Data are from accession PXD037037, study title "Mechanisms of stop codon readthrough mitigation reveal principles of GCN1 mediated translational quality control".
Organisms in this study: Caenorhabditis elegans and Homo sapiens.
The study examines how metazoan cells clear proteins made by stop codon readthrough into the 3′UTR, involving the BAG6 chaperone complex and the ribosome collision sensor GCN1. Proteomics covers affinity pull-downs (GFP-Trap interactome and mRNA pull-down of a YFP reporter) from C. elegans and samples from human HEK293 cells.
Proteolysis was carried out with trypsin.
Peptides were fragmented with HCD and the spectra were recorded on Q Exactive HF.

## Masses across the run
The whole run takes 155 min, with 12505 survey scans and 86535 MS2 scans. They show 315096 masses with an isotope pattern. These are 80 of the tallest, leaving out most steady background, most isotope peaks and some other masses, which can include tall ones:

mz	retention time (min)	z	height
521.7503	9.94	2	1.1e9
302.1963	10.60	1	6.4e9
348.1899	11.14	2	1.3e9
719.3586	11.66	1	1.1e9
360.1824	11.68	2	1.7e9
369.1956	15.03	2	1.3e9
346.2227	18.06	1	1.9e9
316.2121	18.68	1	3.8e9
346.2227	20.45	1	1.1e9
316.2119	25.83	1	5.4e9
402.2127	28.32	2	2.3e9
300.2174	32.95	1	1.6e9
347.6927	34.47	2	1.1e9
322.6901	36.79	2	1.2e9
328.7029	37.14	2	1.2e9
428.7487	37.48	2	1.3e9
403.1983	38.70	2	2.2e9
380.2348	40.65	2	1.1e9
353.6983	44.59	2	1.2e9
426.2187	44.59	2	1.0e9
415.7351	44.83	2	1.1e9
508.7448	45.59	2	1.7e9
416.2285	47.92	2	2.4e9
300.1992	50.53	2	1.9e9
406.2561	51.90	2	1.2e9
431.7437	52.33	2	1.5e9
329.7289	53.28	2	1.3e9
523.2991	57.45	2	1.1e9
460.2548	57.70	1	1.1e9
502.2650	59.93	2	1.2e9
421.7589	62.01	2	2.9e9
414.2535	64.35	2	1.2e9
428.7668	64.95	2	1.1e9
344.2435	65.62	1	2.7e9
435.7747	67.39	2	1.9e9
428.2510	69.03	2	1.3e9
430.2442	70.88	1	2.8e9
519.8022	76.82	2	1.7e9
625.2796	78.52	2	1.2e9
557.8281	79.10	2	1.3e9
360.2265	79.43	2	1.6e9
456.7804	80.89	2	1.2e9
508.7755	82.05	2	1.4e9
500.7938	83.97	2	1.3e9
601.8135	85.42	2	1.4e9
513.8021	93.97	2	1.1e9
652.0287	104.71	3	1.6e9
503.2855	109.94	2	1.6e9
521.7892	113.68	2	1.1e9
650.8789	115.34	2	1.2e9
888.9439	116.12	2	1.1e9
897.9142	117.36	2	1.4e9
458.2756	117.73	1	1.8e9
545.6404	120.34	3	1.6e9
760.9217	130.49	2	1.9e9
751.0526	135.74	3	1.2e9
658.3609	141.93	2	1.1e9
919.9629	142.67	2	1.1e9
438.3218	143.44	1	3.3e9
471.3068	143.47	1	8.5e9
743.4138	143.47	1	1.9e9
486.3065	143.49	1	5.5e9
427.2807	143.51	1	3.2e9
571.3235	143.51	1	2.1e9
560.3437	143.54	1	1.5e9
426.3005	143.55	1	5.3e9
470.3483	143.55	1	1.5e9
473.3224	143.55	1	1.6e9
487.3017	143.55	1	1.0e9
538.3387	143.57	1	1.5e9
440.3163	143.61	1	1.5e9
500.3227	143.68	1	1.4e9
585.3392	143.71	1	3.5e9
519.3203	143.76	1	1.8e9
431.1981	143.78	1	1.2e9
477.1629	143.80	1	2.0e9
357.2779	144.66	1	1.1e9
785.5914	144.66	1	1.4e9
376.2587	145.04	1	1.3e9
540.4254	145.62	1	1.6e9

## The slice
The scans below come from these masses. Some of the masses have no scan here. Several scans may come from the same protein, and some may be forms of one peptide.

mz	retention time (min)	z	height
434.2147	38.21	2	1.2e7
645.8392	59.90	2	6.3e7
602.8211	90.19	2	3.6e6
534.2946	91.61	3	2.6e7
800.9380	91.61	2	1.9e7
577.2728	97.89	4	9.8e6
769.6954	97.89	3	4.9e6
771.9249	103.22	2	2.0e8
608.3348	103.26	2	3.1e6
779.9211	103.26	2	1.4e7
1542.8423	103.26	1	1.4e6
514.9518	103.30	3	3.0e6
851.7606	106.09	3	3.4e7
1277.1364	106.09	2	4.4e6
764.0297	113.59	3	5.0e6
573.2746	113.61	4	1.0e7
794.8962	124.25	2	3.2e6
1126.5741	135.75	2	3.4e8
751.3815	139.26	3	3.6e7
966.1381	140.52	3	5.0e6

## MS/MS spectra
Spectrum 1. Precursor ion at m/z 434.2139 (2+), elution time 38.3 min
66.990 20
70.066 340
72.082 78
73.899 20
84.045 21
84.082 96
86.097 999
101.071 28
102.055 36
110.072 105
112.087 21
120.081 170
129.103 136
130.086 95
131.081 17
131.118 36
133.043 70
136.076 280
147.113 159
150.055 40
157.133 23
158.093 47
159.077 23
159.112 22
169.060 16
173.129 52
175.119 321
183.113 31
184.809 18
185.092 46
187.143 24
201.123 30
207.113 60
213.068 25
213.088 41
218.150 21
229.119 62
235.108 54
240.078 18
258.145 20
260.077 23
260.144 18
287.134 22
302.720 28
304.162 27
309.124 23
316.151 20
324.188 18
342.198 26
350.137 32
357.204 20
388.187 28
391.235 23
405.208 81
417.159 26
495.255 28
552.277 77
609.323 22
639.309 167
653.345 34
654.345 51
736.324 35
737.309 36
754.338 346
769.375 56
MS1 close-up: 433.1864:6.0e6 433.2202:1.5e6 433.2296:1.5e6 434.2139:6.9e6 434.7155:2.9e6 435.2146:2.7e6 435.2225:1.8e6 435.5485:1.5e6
Assignments: 84.045 immonium E-H2O | 86.097 immonium L/I | 102.055 immonium E | 112.087 immonium R-NH3 | 120.081 immonium F | 158.093 y1-NH3+ | 175.119 y1+ | 201.123 a2+ | 207.113 int(SF-CO) | 229.119 b2+ | 235.108 int(SF) | 287.134 y2-NH3+ | 304.162 y2+ | 316.151 b3+ | 350.137 int(N(+0.98)SF) | 388.187 y3-NH3+ | 405.208 y3+ | 552.277 y4+ | 639.309 y5+ | 736.324 y6-H2O+ | 737.309 y6-NH3+ | 754.338 y6+
Peptide call: LN(+0.98)SFTER - near certain

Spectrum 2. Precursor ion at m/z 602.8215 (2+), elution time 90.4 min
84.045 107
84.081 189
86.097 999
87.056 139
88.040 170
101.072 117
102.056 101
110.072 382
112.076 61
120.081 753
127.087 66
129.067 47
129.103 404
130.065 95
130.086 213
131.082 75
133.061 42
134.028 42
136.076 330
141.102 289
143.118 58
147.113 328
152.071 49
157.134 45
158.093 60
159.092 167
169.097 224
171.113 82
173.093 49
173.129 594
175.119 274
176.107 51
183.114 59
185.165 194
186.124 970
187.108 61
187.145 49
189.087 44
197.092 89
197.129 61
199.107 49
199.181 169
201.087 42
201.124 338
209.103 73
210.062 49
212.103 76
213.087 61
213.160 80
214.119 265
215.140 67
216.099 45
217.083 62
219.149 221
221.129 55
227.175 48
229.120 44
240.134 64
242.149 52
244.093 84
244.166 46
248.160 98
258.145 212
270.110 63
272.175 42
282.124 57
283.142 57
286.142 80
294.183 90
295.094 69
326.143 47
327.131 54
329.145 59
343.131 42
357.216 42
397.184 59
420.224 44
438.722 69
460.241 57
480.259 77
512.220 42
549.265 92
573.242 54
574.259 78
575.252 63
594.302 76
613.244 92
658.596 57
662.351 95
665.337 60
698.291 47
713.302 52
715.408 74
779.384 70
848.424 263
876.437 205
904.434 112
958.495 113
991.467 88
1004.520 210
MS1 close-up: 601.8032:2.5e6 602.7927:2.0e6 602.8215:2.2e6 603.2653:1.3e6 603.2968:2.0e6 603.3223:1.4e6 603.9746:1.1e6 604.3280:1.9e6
Assignments: 84.045 immonium E-H2O | 86.097 immonium L/I | 102.056 immonium E | 158.093 y1-NH3+ | 159.092 immonium W | 173.129 a2+ | 175.119 y1+ | 183.114 b2-H2O+ | 201.124 b2+ | 240.134 b3-H2O+ | 258.145 b3+ | 357.216 b4+ | 420.224 y4+ | 549.265 y5+ | 594.302 parent-NH3++ | 662.351 y6+ | 848.424 y7+ | 1004.520 y9+
Peptide call: TVGVWIETGSR - near certain

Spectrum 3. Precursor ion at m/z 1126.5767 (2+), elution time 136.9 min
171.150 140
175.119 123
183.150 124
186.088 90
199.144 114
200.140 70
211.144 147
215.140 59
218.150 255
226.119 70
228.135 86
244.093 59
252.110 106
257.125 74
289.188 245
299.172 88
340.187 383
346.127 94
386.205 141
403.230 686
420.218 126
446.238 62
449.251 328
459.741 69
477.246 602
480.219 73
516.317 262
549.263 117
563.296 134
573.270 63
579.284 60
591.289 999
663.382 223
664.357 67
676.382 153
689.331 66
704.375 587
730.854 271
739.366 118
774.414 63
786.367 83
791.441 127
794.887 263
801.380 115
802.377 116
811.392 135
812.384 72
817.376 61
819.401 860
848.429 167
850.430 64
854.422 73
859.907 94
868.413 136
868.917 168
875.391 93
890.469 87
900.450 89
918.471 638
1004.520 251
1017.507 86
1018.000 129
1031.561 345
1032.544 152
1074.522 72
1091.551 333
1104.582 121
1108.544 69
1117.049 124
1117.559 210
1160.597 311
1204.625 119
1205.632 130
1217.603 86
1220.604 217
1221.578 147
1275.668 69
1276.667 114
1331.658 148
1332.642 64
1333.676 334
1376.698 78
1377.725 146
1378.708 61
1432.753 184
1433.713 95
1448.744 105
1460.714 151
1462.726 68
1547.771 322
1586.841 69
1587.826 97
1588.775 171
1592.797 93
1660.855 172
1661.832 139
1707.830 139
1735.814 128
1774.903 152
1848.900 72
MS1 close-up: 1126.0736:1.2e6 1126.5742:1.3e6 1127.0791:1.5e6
Assignments: 171.150 a2+ | 175.119 y1+ | 199.144 b2+ | 420.218 y4+ | 549.263 y5+ | 848.429 y7+ | 1004.520 y9+ | 1204.625 y11+ | 1205.632 y11+ 13C | 1275.668 y12+ | 1276.667 y12+ 13C | 1376.698 y13+
Peptide call: VVTEDNGSATATVGVWIETGSR selected as M+3 - toss-up; alternatively VVTEDN(+0.98)GSATATVGVWIETGSR selected as M+2 - long shot

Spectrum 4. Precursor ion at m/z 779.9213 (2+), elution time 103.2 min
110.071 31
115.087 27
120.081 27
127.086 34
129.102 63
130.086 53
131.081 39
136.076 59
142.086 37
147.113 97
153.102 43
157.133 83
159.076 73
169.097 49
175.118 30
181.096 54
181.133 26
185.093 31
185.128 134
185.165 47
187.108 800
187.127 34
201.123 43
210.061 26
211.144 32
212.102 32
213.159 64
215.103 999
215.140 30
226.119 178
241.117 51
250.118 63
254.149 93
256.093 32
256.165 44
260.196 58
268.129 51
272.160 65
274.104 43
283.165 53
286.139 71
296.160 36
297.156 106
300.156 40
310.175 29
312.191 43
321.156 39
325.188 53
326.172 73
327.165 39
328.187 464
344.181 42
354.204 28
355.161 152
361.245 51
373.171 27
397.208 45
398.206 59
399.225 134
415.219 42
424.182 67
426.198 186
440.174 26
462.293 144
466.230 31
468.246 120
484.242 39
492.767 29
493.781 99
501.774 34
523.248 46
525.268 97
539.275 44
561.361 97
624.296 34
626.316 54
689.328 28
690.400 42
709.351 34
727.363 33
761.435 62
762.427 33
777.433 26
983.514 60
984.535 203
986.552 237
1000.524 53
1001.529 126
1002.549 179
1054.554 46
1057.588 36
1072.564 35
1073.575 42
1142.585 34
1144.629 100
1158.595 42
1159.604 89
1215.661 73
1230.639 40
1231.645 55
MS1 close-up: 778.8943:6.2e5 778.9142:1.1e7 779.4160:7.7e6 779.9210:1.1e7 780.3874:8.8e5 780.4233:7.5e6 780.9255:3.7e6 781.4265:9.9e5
Assignments: 129.102 y1-H2O+ | 130.086 y1-NH3+ | 131.081 int(AS-CO) | 147.113 y1+ | 157.133 int(LA-CO) | 159.076 int(AS) | 185.093 int(AP(+15.99)) | 185.128 int(LA) | 185.165 int(VL-CO) | 187.108 a2+ | 201.123 int(VT) | 213.159 int(VL) | 215.103 b2+ | 215.140 int(TL) | 254.149 int(LAS-H2O) | 260.196 y2+ | 272.160 int(LAS) | 300.156 int(AEV) | 310.175 b3-H2O+ | 328.187 b3+ | 361.245 y3+ | 399.225 b4+ | 462.293 y4+ | 468.246 b5-H2O+ | 492.767 y9-H2O++ | 501.774 y9++ | 539.275 b6-H2O+ | 561.361 y5+ | 690.400 y6+ | 761.435 y7+ | 984.535 y9-H2O+ | 1002.549 y9+ | 1073.575 y10+ | 1142.585 y11-H2O+ | 1231.645 y12+
Peptide call: DVLASAP(+15.99)QAEVTTLK - likely

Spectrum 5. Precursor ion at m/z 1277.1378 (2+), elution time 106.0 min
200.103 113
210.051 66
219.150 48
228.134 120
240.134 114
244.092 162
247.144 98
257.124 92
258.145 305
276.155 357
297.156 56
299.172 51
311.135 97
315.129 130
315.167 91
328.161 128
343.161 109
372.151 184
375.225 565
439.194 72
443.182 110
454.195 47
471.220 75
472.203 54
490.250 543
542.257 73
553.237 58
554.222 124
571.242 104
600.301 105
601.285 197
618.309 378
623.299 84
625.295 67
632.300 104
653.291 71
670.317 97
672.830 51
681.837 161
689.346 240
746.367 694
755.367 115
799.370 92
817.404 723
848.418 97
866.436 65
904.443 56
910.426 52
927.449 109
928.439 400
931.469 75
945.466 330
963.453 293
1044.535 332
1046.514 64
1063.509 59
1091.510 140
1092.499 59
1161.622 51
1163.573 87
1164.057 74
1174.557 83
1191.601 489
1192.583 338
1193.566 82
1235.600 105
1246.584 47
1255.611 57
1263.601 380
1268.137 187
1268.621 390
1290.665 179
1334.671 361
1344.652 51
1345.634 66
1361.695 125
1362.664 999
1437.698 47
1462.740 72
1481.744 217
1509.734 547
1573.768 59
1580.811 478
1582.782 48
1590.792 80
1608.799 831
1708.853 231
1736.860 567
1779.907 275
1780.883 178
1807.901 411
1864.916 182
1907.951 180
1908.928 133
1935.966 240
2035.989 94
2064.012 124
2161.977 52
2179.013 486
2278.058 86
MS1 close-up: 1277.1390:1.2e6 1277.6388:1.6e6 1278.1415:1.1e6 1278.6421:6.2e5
Assignments: 200.103 int(QA) | 219.150 int(VF-CO) | 228.134 b2+ | 244.092 int(DQ) | 247.144 int(VF) | 257.124 int(QAG) | 258.145 y2-H2O+ | 276.155 y2+ | 297.156 b3-H2O+ | 299.172 int(VQA) | 315.129 int(AQD) | 315.167 b3+ | 328.161 int(QAGA) | 343.161 int(QDV) | 372.151 int(GAQD) | 375.225 y3+ | 472.203 int(QDVE) | 490.250 y4+ | 600.301 y5-H2O+ | 601.285 y5-NH3+ | 618.309 y5+ | 623.299 b11-H2O++ | 632.300 b11++ | 672.830 b12-H2O++ | 681.837 b12++ | 689.346 y6+ | 746.367 y7+ | 755.367 b13++ | 817.404 y8+ | 848.418 b7+ | 904.443 b16++ | 927.449 y9-H2O+ | 928.439 y9-NH3+ | 931.469 y17++ | 945.466 y9+ | 963.453 b8+ | 1044.535 y10+ | 1046.514 y19++ | 1063.509 a9+ | 1091.510 b9+ | 1163.573 y21++ | 1174.557 b10-H2O+ | 1191.601 y11+ | 1235.600 a11+ | 1246.584 b11-NH3+ | 1263.601 b11+ | 1268.137 parent-H2O++ | 1268.621 parent-NH3++ | 1290.665 y12+ | 1334.671 a12+ | 1344.652 b12-H2O+ | 1345.634 b12-NH3+ | 1361.695 y13+ | 1362.664 b12+ | 1462.740 y14+ | 1481.744 a13+ | 1509.734 b13+ | 1573.768 y15-NH3+ | 1580.811 a14+ | 1590.792 y15+ | 1608.799 b14+ | 1736.860 b15+ | 1779.907 a16+ | 1807.901 b16+ | 1864.916 b17+ | 1907.951 a18+ | 1935.966 b18+ | 2064.012 b19+ | 2179.013 b20+
Peptide call: LNSFTERDQTAVFVQAGAQDVEK - near certain

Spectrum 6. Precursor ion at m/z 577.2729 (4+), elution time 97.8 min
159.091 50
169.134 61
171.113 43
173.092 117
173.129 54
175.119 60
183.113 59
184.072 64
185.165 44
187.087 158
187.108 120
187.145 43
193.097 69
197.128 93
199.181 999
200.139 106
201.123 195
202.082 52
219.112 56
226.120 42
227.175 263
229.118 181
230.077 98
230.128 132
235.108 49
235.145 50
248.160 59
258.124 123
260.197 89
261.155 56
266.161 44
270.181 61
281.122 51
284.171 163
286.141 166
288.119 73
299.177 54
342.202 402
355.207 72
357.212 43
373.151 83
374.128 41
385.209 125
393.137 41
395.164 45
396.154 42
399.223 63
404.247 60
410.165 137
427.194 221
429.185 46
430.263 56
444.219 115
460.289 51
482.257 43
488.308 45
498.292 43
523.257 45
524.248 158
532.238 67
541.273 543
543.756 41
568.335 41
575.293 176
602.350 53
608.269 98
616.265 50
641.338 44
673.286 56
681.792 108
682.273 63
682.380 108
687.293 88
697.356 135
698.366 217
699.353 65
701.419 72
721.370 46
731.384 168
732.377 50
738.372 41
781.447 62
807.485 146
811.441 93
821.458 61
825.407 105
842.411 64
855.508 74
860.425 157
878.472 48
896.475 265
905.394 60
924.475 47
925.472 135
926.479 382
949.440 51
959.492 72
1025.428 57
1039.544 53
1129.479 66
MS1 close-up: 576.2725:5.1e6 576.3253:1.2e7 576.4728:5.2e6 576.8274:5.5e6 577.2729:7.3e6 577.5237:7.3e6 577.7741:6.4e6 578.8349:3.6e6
Assignments: 202.082 a2+ | 230.077 b2+ | 266.161 y2-H2O+ | 284.171 y2+ | 355.207 y3+ | 575.293 y5+ | 731.384 y7+ | 842.411 y8-H2O+ | 860.425 y8+ | 959.492 y9+ | 1129.479 b10+
Peptide call: NDNVPHM(+15.99)YAAFAVEGVGYAHK - very likely
Looks chimeric with: TREGNDLYHEM(+15.99)IEGGVIDLK/4 at m/z 577.04, with 260.197 y2+ | 444.219 b4+ | 488.308 y4+ | 673.286 b6+ | 701.419 y7+ | 949.440 b8+

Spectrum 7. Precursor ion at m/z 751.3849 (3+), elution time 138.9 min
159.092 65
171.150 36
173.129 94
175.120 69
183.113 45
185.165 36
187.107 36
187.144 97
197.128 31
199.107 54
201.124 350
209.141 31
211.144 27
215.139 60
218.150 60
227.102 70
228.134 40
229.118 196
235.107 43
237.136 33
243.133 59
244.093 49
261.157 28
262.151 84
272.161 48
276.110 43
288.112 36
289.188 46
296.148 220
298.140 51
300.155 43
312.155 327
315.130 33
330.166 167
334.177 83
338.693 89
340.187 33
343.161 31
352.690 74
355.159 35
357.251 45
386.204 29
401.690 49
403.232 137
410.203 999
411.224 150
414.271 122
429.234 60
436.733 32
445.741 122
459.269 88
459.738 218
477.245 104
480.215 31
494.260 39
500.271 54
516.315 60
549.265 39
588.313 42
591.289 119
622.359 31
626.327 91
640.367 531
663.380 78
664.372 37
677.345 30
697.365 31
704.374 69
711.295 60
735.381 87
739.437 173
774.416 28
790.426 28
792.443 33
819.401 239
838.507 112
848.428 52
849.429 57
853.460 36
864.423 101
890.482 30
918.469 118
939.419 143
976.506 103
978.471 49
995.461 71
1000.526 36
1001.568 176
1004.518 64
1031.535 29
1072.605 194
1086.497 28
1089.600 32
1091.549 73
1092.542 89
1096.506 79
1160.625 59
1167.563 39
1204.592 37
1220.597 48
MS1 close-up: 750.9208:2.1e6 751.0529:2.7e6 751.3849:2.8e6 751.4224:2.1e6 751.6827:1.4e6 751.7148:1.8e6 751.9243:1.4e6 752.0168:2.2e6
Assignments: 159.092 immonium W | 171.150 a2+ | 175.120 y1+ | 262.151 y2+ | 411.224 b4-H2O+ | 429.234 b4+ | 549.265 y5+ | 848.428 y7+ | 849.429 y7+ 13C | 1004.518 y9+
Peptide call: VVTEDNGSATATVGVWIETGSR selected as M+3 - long shot; alternatively VVTEDN(+0.98)GSATATVGVWIETGSR selected as M+2 - long shot

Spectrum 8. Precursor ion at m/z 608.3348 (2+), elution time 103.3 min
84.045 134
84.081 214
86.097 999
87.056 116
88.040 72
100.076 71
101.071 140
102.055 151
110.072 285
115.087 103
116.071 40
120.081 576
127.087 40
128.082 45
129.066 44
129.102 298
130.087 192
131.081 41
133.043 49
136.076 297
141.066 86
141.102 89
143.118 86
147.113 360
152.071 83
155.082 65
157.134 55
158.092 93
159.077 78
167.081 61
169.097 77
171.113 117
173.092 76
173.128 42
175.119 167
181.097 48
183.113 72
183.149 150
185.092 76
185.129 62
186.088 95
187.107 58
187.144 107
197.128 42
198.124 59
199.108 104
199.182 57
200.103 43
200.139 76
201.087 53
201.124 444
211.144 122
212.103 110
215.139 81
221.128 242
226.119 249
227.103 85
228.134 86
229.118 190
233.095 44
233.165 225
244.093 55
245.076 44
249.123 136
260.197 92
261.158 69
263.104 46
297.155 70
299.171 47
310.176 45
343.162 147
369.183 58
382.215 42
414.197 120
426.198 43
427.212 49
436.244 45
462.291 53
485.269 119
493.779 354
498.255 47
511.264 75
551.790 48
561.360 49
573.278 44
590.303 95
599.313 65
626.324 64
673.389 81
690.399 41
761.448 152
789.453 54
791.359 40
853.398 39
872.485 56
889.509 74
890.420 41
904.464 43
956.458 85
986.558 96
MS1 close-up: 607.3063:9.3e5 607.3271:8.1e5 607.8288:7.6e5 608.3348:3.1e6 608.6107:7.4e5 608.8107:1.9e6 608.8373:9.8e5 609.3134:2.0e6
Assignments: 84.045 immonium E-H2O | 84.081 immonium K-NH3 | 86.097 immonium L/I | 101.071 immonium Q | 102.055 immonium E | 129.102 y1-H2O+ | 130.087 y1-NH3+ | 131.081 a2+ | 141.066 b2-H2O+ | 147.113 y1+ | 159.077 b2+ | 212.103 b3-H2O+ | 260.197 y2+ | 297.155 int(APQ) | 426.198 int(PQAE) | 436.244 y8-H2O++ | 462.291 y4+ | 485.269 y9-NH3++ | 493.779 y9++ | 561.360 y5+ | 673.389 y6-NH3+ | 690.399 y6+ | 761.448 y7+ | 872.485 y8-NH3+ | 889.509 y8+ | 956.458 b10+ | 986.558 y9+
Peptide call: ASAPQAEVTTLK - near certain

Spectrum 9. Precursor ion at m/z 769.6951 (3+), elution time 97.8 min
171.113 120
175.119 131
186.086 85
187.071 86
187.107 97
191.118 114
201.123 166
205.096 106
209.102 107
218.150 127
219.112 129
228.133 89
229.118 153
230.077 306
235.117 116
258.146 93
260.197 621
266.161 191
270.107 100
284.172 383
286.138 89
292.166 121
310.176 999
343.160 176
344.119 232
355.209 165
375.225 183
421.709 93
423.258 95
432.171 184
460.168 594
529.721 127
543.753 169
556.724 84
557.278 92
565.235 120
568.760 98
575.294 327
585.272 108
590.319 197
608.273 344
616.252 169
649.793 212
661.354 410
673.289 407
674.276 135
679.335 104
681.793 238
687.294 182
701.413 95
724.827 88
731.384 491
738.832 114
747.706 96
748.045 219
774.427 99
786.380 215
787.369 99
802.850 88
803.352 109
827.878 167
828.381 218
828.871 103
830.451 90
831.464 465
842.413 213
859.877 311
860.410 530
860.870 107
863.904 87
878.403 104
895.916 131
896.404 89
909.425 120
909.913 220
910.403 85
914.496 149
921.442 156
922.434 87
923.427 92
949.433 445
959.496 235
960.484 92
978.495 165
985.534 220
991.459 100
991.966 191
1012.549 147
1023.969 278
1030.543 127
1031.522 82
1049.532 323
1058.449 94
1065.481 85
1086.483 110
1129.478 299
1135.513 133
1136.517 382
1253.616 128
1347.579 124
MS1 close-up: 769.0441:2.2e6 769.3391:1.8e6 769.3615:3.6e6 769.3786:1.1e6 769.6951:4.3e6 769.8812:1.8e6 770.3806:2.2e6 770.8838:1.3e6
Assignments: 230.077 b2+ | 266.161 y2-H2O+ | 284.172 y2+ | 286.138 int(VEG) | 343.160 int(EGVG) | 344.119 b3+ | 355.209 y3+ | 421.709 y8-H2O++ | 529.721 b9++ | 556.724 b10-NH3++ | 565.235 b10++ | 575.294 y5+ | 616.252 int(PHM(+15.99)YA) | 687.294 int(PHM(+15.99)YAA) | 731.384 y7+ | 842.413 y8-H2O+ | 959.496 y9+ | 1065.481 b10-CH4SO+ | 1129.478 b10+ | 1347.579 b12+
Peptide call: NDNVPHM(+15.99)YAAFAVEGVGYAHK selected as M+1 - very likely; alternatively NDNVP(+15.99)HMYAAFAVEGVGYAHK selected as M+1 - long shot

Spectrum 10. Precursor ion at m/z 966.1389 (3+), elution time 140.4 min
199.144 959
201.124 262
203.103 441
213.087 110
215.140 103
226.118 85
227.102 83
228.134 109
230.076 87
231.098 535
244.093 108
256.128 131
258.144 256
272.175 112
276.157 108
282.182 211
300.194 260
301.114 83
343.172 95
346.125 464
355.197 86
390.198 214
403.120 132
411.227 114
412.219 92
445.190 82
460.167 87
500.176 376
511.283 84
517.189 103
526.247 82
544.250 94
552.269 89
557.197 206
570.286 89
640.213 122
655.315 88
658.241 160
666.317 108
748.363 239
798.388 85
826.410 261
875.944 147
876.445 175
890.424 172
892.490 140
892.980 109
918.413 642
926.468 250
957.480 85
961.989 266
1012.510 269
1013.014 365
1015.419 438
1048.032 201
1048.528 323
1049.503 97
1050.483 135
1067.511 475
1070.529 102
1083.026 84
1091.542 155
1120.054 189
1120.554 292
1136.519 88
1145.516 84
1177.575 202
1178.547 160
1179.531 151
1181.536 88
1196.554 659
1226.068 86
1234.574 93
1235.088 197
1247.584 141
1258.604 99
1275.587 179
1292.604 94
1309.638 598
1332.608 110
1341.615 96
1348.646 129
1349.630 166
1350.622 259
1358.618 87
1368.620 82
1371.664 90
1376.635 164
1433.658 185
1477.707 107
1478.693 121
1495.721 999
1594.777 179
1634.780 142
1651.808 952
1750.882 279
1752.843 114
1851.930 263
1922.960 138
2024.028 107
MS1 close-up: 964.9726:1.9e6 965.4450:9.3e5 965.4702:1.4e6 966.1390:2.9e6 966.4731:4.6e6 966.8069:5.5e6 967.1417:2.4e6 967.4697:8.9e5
Assignments: 199.144 b2+ | 201.124 int(VT) | 203.103 int(TE-CO) | 213.087 int(TE-H2O) | 230.076 int(DN) | 231.098 int(TE) | 244.093 int(EN) | 258.144 y2-H2O+ | 276.157 y2+ | 282.182 b3-H2O+ | 300.194 b3+ | 346.125 int(TED) | 390.198 y3+ | 411.227 b4-H2O+ | 445.190 int(VTED) | 460.167 int(TEDN) | 526.247 b5-H2O+ | 655.315 y11++ | 666.317 y5+ | 748.363 y12++ | 826.410 y14++ | 875.944 y15++ | 876.445 y15++ 13C | 926.468 y16++ | 961.989 y17++ | 1012.510 y18++ | 1013.014 y18++ 13C | 1048.032 y19++ | 1048.528 y19++ 13C | 1049.503 y9-H2O+ | 1050.483 y9-NH3+ | 1067.511 y9+ | 1083.026 y20-NH3++ | 1091.542 y20++ | 1120.054 y21++ | 1120.554 y21++ 13C | 1178.547 y10-H2O+ | 1179.531 y10-NH3+ | 1196.554 y10+ | 1226.068 y23-NH3++ | 1234.574 y23++ | 1292.604 y11-NH3+ | 1309.638 y11+ | 1349.630 y25++ | 1477.707 y12-H2O+ | 1478.693 y12-NH3+ | 1495.721 y12+ | 1594.777 y13+ | 1634.780 y14-NH3+ | 1651.808 y14+ | 1750.882 y15+ | 1851.930 y16+ | 1922.960 y17+ | 2024.028 y18+
Peptide call: VVTEDNGSATATVGVWIETGSRFENEK - near certain

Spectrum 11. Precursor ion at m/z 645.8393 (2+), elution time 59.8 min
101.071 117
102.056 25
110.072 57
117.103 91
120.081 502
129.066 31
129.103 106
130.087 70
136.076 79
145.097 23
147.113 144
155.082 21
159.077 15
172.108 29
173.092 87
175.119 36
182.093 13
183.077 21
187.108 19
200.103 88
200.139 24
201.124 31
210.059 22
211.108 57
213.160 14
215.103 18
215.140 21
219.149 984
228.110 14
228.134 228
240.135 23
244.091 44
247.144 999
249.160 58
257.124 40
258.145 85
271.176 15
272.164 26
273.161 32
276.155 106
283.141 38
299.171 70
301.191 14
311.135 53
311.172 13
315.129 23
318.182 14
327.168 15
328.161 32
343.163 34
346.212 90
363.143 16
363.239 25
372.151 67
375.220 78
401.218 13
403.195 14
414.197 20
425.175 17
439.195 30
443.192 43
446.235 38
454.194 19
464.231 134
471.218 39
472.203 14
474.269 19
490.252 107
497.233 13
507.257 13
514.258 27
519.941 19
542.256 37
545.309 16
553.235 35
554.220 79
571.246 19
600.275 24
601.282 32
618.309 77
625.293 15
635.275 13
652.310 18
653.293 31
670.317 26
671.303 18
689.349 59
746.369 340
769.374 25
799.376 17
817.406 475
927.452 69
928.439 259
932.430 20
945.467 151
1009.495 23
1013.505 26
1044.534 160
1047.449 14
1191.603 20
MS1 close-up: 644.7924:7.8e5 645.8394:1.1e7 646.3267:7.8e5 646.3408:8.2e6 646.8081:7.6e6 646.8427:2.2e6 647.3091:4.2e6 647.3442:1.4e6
Against scan 5, this peptide measures about 1262.60 Da lighter. The peaks in common include that scan's y4+, y5+, y6+, y7+, y8+, y9+, y10+ and y11+. Shifted by that mass: scan 5's b13+ to 247.144 (b2+ here), b15+ to 474.269 (b4+ here), b16+ to 545.309 (b5+ here).
Assignments: 101.071 immonium Q | 102.056 immonium E | 120.081 immonium F | 129.066 int(AG) | 129.103 y1-H2O+ | 130.087 y1-NH3+ | 147.113 y1+ | 172.108 int(QA-CO) | 187.108 int(DV-CO) | 200.103 int(QA) | 200.139 int(VQ-CO) | 215.103 int(DV) | 219.149 a2+ | 228.134 int(VQ) | 244.091 int(QD) | 247.144 b2+ | 257.124 int(QAG) | 258.145 y2-H2O+ | 276.155 y2+ | 299.171 int(VQA) | 315.129 int(AQD) | 328.161 int(QAGA) | 343.163 int(QDV) | 346.212 b3+ | 372.151 int(GAQD) | 375.220 y3+ | 414.197 int(AQDV) | 464.231 y9-H2O++ | 472.203 int(QDVE) | 474.269 b4+ | 490.252 y4+ | 514.258 y10-NH3++ | 545.309 b5+ | 601.282 y5-NH3+ | 618.309 y5+ | 689.349 y6+ | 746.369 y7+ | 817.406 y8+ | 927.452 y9-H2O+ | 928.439 y9-NH3+ | 945.467 y9+ | 1044.534 y10+ | 1191.603 y11+
Peptide call: VFVQAGAQDVEK - near certain

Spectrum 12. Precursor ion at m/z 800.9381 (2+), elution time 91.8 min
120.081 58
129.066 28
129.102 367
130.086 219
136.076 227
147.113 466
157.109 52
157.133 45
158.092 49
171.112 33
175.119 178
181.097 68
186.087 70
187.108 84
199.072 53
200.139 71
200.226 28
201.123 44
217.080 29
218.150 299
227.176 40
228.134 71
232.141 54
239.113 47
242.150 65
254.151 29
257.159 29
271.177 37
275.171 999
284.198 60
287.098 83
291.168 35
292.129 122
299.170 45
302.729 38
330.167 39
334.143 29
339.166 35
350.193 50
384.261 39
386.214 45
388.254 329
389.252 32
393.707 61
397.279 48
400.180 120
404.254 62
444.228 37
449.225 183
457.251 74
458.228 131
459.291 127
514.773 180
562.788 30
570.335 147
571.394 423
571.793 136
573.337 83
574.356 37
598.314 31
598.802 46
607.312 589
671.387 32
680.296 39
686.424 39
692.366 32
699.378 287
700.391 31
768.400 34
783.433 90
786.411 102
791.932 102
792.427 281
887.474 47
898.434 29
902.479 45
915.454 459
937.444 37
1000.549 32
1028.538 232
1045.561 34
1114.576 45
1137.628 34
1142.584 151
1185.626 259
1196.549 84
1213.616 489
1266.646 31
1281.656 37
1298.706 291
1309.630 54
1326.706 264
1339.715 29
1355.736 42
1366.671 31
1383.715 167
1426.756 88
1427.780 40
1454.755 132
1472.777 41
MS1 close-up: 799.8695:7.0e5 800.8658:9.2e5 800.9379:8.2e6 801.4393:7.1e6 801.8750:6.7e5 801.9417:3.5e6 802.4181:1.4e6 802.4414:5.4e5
Assignments: 129.066 int(GA) | 129.102 y1-H2O+ | 130.086 y1-NH3+ | 147.113 y1+ | 158.092 int(NA-CO) | 171.112 int(IG) | 186.087 int(NA) | 199.072 int(ES-H2O) | 200.139 y2-H2O+ | 201.123 y2-NH3+ | 217.080 int(ES) | 218.150 y2+ | 228.134 int(LN) | 242.150 int(AIG) | 257.159 y3-H2O+ | 275.171 y3+ | 299.170 int(LNA) | 330.167 int(LES) | 386.214 b4+ | 388.254 y4+ | 393.707 b8++ | 449.225 b9-H2O++ | 457.251 b5+ | 458.228 b9++ | 459.291 y5+ | 514.773 b10++ | 562.788 b11-H2O++ | 570.335 b6+ | 571.793 b11++ | 573.337 y6+ | 598.314 b12-H2O++ | 598.802 b12-NH3++ | 607.312 b12++ | 671.387 a7+ | 686.424 y7+ | 692.366 b14++ | 699.378 b7+ | 768.400 b8-H2O+ | 786.411 b8+ | 791.932 parent-H2O++ | 792.427 parent-NH3++ | 898.434 b9-NH3+ | 915.454 b9+ | 1028.538 b10+ | 1142.584 b11+ | 1185.626 a12+ | 1213.616 b12+ | 1298.706 a13+ | 1326.706 b13+ | 1383.715 b14+ | 1426.756 y15-H2O+ | 1454.755 b15+
Peptide call: RASAALESELNAIGAK - near certain

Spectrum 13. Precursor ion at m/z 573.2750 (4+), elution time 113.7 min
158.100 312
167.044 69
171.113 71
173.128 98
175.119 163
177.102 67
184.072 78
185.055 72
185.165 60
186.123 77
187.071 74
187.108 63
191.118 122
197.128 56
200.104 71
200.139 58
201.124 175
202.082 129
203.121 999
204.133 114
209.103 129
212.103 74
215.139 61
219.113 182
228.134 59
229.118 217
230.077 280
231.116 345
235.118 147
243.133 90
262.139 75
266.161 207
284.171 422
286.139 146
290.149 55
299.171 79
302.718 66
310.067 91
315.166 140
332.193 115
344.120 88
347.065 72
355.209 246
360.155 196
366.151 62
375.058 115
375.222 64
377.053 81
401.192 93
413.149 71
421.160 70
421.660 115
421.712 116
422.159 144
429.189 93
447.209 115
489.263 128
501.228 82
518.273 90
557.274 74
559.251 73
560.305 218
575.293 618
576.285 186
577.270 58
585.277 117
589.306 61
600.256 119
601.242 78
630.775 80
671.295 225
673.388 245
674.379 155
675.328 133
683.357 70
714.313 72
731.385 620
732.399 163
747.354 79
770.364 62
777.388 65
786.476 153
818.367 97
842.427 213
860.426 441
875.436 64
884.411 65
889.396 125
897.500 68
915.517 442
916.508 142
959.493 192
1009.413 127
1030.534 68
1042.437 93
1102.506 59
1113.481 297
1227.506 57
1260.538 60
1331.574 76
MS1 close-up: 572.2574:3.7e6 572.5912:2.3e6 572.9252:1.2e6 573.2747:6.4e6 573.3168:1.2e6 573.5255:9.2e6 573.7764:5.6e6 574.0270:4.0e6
Relative to scan 6, this peptide measures about 15.99 Da lighter. Recurring here: that scan's b2+, y2+, y3+, y5+, y7+, y8+ and y9+. Shifted by that mass: that scan's b10+ to 1113.481.
Assignments: 202.082 a2+ | 230.077 b2+ | 266.161 y2-H2O+ | 284.171 y2+ | 286.139 int(VEG) | 290.149 int(AAF) | 344.120 b3+ | 355.209 y3+ | 366.151 int(MYA) | 421.712 y8-H2O++ | 429.189 int(GYAH) | 518.273 y4+ | 575.293 y5+ | 589.306 y11++ | 600.256 int(PHMYA) | 630.775 b11++ | 671.295 int(PHMYAA) | 731.385 y7+ | 860.426 y8+ | 959.493 y9+ | 1030.534 y10+ | 1042.437 b9+ | 1113.481 b10+ | 1260.538 b11+ | 1331.574 b12+
Peptide call: NDNVPHMYAAFAVEGVGYAHK - near certain

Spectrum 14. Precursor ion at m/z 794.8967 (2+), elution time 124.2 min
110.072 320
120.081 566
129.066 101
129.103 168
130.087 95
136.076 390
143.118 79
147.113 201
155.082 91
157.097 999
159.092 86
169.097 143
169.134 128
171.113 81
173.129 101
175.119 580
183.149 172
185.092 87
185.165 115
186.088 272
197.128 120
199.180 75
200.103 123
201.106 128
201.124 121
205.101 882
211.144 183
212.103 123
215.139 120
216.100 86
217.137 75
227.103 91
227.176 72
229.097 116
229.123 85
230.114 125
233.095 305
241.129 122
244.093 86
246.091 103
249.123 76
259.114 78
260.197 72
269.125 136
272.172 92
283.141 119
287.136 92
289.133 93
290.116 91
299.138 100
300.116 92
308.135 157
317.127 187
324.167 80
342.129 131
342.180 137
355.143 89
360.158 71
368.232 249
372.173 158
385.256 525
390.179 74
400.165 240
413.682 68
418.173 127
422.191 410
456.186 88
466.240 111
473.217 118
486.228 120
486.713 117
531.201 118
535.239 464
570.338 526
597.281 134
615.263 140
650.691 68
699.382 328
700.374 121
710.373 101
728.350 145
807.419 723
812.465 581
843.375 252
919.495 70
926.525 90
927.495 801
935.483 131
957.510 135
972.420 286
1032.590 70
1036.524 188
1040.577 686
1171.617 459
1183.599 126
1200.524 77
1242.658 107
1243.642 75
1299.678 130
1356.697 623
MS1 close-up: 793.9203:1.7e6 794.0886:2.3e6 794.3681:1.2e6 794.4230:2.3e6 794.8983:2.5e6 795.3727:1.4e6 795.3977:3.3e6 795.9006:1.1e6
Assignments: 175.119 y1+ | 186.088 int(GGA) | 205.101 a2+ | 233.095 b2+ | 246.091 int(MGG) | 283.141 int(GQP) | 290.116 b3+ | 317.127 int(MGGA) | 360.158 int(MLD) | 368.232 y3-NH3+ | 385.256 y3+ | 390.179 a5+ | 400.165 b5-H2O+ | 418.173 b5+ | 531.201 b6-H2O+ | 570.338 y5+ | 699.382 y6+ | 812.465 y7+ | 927.495 y8+ | 1040.577 y9+ | 1171.617 y10+ | 1242.658 y11+ | 1299.678 y12+ | 1356.697 y13+
Peptide call: TMGGAMLDLEGQPLR - near certain

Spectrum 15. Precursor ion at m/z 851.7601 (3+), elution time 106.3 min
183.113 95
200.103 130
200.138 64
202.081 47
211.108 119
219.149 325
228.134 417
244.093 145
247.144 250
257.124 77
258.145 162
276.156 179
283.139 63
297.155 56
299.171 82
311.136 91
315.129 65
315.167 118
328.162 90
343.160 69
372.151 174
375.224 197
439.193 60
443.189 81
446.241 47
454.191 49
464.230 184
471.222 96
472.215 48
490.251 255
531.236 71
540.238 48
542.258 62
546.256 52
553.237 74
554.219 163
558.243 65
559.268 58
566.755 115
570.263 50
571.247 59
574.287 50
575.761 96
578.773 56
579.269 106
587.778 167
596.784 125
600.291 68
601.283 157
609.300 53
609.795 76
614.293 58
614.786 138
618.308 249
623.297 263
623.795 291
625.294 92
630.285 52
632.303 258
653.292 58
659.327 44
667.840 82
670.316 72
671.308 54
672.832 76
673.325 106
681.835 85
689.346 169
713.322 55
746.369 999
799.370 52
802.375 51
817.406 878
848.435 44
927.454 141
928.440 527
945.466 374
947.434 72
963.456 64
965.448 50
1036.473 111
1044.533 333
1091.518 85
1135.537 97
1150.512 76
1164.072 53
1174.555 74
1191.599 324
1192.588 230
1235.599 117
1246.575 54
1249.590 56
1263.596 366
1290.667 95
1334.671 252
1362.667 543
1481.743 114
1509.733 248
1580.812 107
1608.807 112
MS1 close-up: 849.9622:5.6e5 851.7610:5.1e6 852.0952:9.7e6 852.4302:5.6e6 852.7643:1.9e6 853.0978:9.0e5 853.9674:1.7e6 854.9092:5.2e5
The same neutral mass as scan 5, in a different charge state and at about the same time. Recurring here: that scan's y5+, y6+, y7+, y8+, y9+, y10+, y11+ and y12+.
Assignments: 200.103 int(QA) | 200.138 a2+ | 202.081 int(NS) | 211.108 b2-NH3+ | 219.149 int(VF-CO) | 228.134 b2+ | 244.093 int(DQ) | 247.144 int(VF) | 257.124 int(QAG) | 258.145 y2-H2O+ | 276.156 y2+ | 297.155 b3-H2O+ | 299.171 int(VQA) | 315.129 int(AQD) | 315.167 b3+ | 328.162 int(QAGA) | 343.160 int(QDV) | 372.151 int(GAQD) | 375.224 y3+ | 446.241 int(FVQA) | 464.230 y9-H2O++ | 490.251 y4+ | 546.256 b9++ | 587.778 b10-H2O++ | 596.784 b10++ | 601.283 y5-NH3+ | 618.308 y5+ | 623.297 b11-H2O++ | 623.795 b11-NH3++ | 632.303 b11++ | 672.832 b12-H2O++ | 673.325 b12-NH3++ | 681.835 b12++ | 689.346 y6+ | 746.369 y7+ | 817.406 y8+ | 848.435 b7+ | 927.454 y9-H2O+ | 928.440 y9-NH3+ | 945.466 y9+ | 963.456 b8+ | 1044.533 y10+ | 1091.518 b9+ | 1174.555 b10-H2O+ | 1191.599 y11+ | 1235.599 a11+ | 1246.575 b11-NH3+ | 1263.596 b11+ | 1290.667 y12+ | 1334.671 a12+ | 1362.667 b12+ | 1481.743 a13+ | 1509.733 b13+ | 1580.812 a14+ | 1608.807 b14+
Peptide call: LNSFTERDQTAVFVQAGAQDVEK - near certain

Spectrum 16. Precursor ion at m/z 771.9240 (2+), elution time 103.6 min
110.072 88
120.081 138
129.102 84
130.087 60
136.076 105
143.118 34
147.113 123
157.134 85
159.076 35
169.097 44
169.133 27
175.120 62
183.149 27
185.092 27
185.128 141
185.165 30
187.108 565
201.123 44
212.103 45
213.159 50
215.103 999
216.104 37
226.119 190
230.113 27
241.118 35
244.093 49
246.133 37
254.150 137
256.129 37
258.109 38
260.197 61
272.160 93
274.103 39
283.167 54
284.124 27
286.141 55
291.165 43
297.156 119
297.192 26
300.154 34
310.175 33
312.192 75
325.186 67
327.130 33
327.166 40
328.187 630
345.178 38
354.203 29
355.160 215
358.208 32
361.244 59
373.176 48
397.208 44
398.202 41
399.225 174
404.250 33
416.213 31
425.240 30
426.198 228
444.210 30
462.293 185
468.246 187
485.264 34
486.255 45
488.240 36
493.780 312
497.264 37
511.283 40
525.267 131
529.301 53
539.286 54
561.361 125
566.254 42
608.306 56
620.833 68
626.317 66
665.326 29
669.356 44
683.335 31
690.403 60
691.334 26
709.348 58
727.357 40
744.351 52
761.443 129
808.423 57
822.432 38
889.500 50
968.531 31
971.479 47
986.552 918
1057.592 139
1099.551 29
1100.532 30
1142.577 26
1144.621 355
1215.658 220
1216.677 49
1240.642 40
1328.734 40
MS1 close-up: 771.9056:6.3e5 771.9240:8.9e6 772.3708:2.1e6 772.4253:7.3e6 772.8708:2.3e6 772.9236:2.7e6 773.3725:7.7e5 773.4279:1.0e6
Relative to scan 8, this peptide measures about 327.18 Da heavier. The two peak together, so the shorter may have broken off the longer in the ion source. Recurring here: scan 8's y2+, y4+, y5+, y6+, y7+, y8+, y9+ and y9++. Moved by the same mass: scan 8's b2+ to 486.255 (b5+ here).
Assignments: 129.102 y1-H2O+ | 130.087 y1-NH3+ | 147.113 y1+ | 157.134 int(LA-CO) | 159.076 int(AS) | 169.097 int(AP) | 185.128 int(LA) | 185.165 int(VL-CO) | 187.108 a2+ | 212.103 int(ASA-H2O) | 213.159 int(VL) | 215.103 b2+ | 216.104 b2+ 13C | 226.119 int(PQ) | 230.113 int(ASA) | 254.150 int(LAS-H2O) | 256.129 int(SAP) | 260.197 y2+ | 272.160 int(LAS) | 297.156 int(APQ) | 300.154 int(AEV) | 310.175 b3-H2O+ | 327.166 int(ASAP) | 328.187 b3+ | 361.244 y3+ | 399.225 b4+ | 426.198 int(PQAE) | 462.293 y4+ | 468.246 b5-H2O+ | 485.264 y9-NH3++ | 486.255 b5+ | 493.780 y9++ | 525.267 int(PQAEV) | 529.301 y10++ | 539.286 b6-H2O+ | 561.361 y5+ | 626.317 int(PQAEVT) | 690.403 y6+ | 761.443 y7+ | 889.500 y8+ | 986.552 y9+ | 1057.592 y10+ | 1144.621 y11+ | 1215.658 y12+ | 1328.734 y13+
Peptide call: DVLASAPQAEVTTLK - near certain
Looks chimeric with: LSNEEYAADFISGK/2 at m/z 772.37, with 201.123 b2+ | 291.165 y3+ | 404.250 y4+ | 444.210 b4+ | 808.423 y8+ | 971.479 y9+ | 1100.532 y10+

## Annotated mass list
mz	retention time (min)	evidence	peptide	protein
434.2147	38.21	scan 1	LN(+0.98)SFTER	ucr-1
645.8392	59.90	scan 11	VFVQAGAQDVEK	ucr-1
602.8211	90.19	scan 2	TVGVWIETGSR	ucr-1
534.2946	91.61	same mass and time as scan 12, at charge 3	RASAALESELNAIGAK	ucr-1
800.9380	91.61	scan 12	RASAALESELNAIGAK	ucr-1
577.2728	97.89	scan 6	NDNVPHM(+15.99)YAAFAVEGVGYAHK	ucr-1
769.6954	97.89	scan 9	NDNVPHM(+15.99)YAAFAVEGVGYAHK selected as M+1 (site uncertain)	ucr-1
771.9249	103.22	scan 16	DVLASAPQAEVTTLK	ucr-1
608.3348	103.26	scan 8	ASAPQAEVTTLK	ucr-1
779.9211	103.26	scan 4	DVLASAP(+15.99)QAEVTTLK (uncertain)	ucr-1, if the peptide is right
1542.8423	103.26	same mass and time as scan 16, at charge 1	DVLASAPQAEVTTLK	ucr-1
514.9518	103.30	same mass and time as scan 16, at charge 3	DVLASAPQAEVTTLK	ucr-1
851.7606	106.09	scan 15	LNSFTERDQTAVFVQAGAQDVEK	ucr-1
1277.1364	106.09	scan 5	LNSFTERDQTAVFVQAGAQDVEK	ucr-1
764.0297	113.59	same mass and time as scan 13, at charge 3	NDNVPHMYAAFAVEGVGYAHK	ucr-1
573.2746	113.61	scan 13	NDNVPHMYAAFAVEGVGYAHK	ucr-1
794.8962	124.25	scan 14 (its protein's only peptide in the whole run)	TMGGAMLDLEGQPLR	gpap-1 (rests on one peptide)
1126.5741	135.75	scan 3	VVTEDNGSATATVGVWIETGSR selected as M+3 (uncertain)	ucr-1
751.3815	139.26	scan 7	VVTEDNGSATATVGVWIETGSR selected as M+3 (only a guess)	ucr-1, if the peptide is right
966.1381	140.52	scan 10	VVTEDNGSATATVGVWIETGSRFENEK	ucr-1

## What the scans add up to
- Scans 1, 2, 3, 5, 6, 8, 9, 10, 11, 12, 13, 15 and 16: 10 peptides of Cytochrome b-c1 complex subunit 1, mitochondrial (ucr-1, P98080). These scans cover residues 30-44, 49-75, 94-132 and 267-287 of its 471 residues. Scans 4 and 7 may belong here too.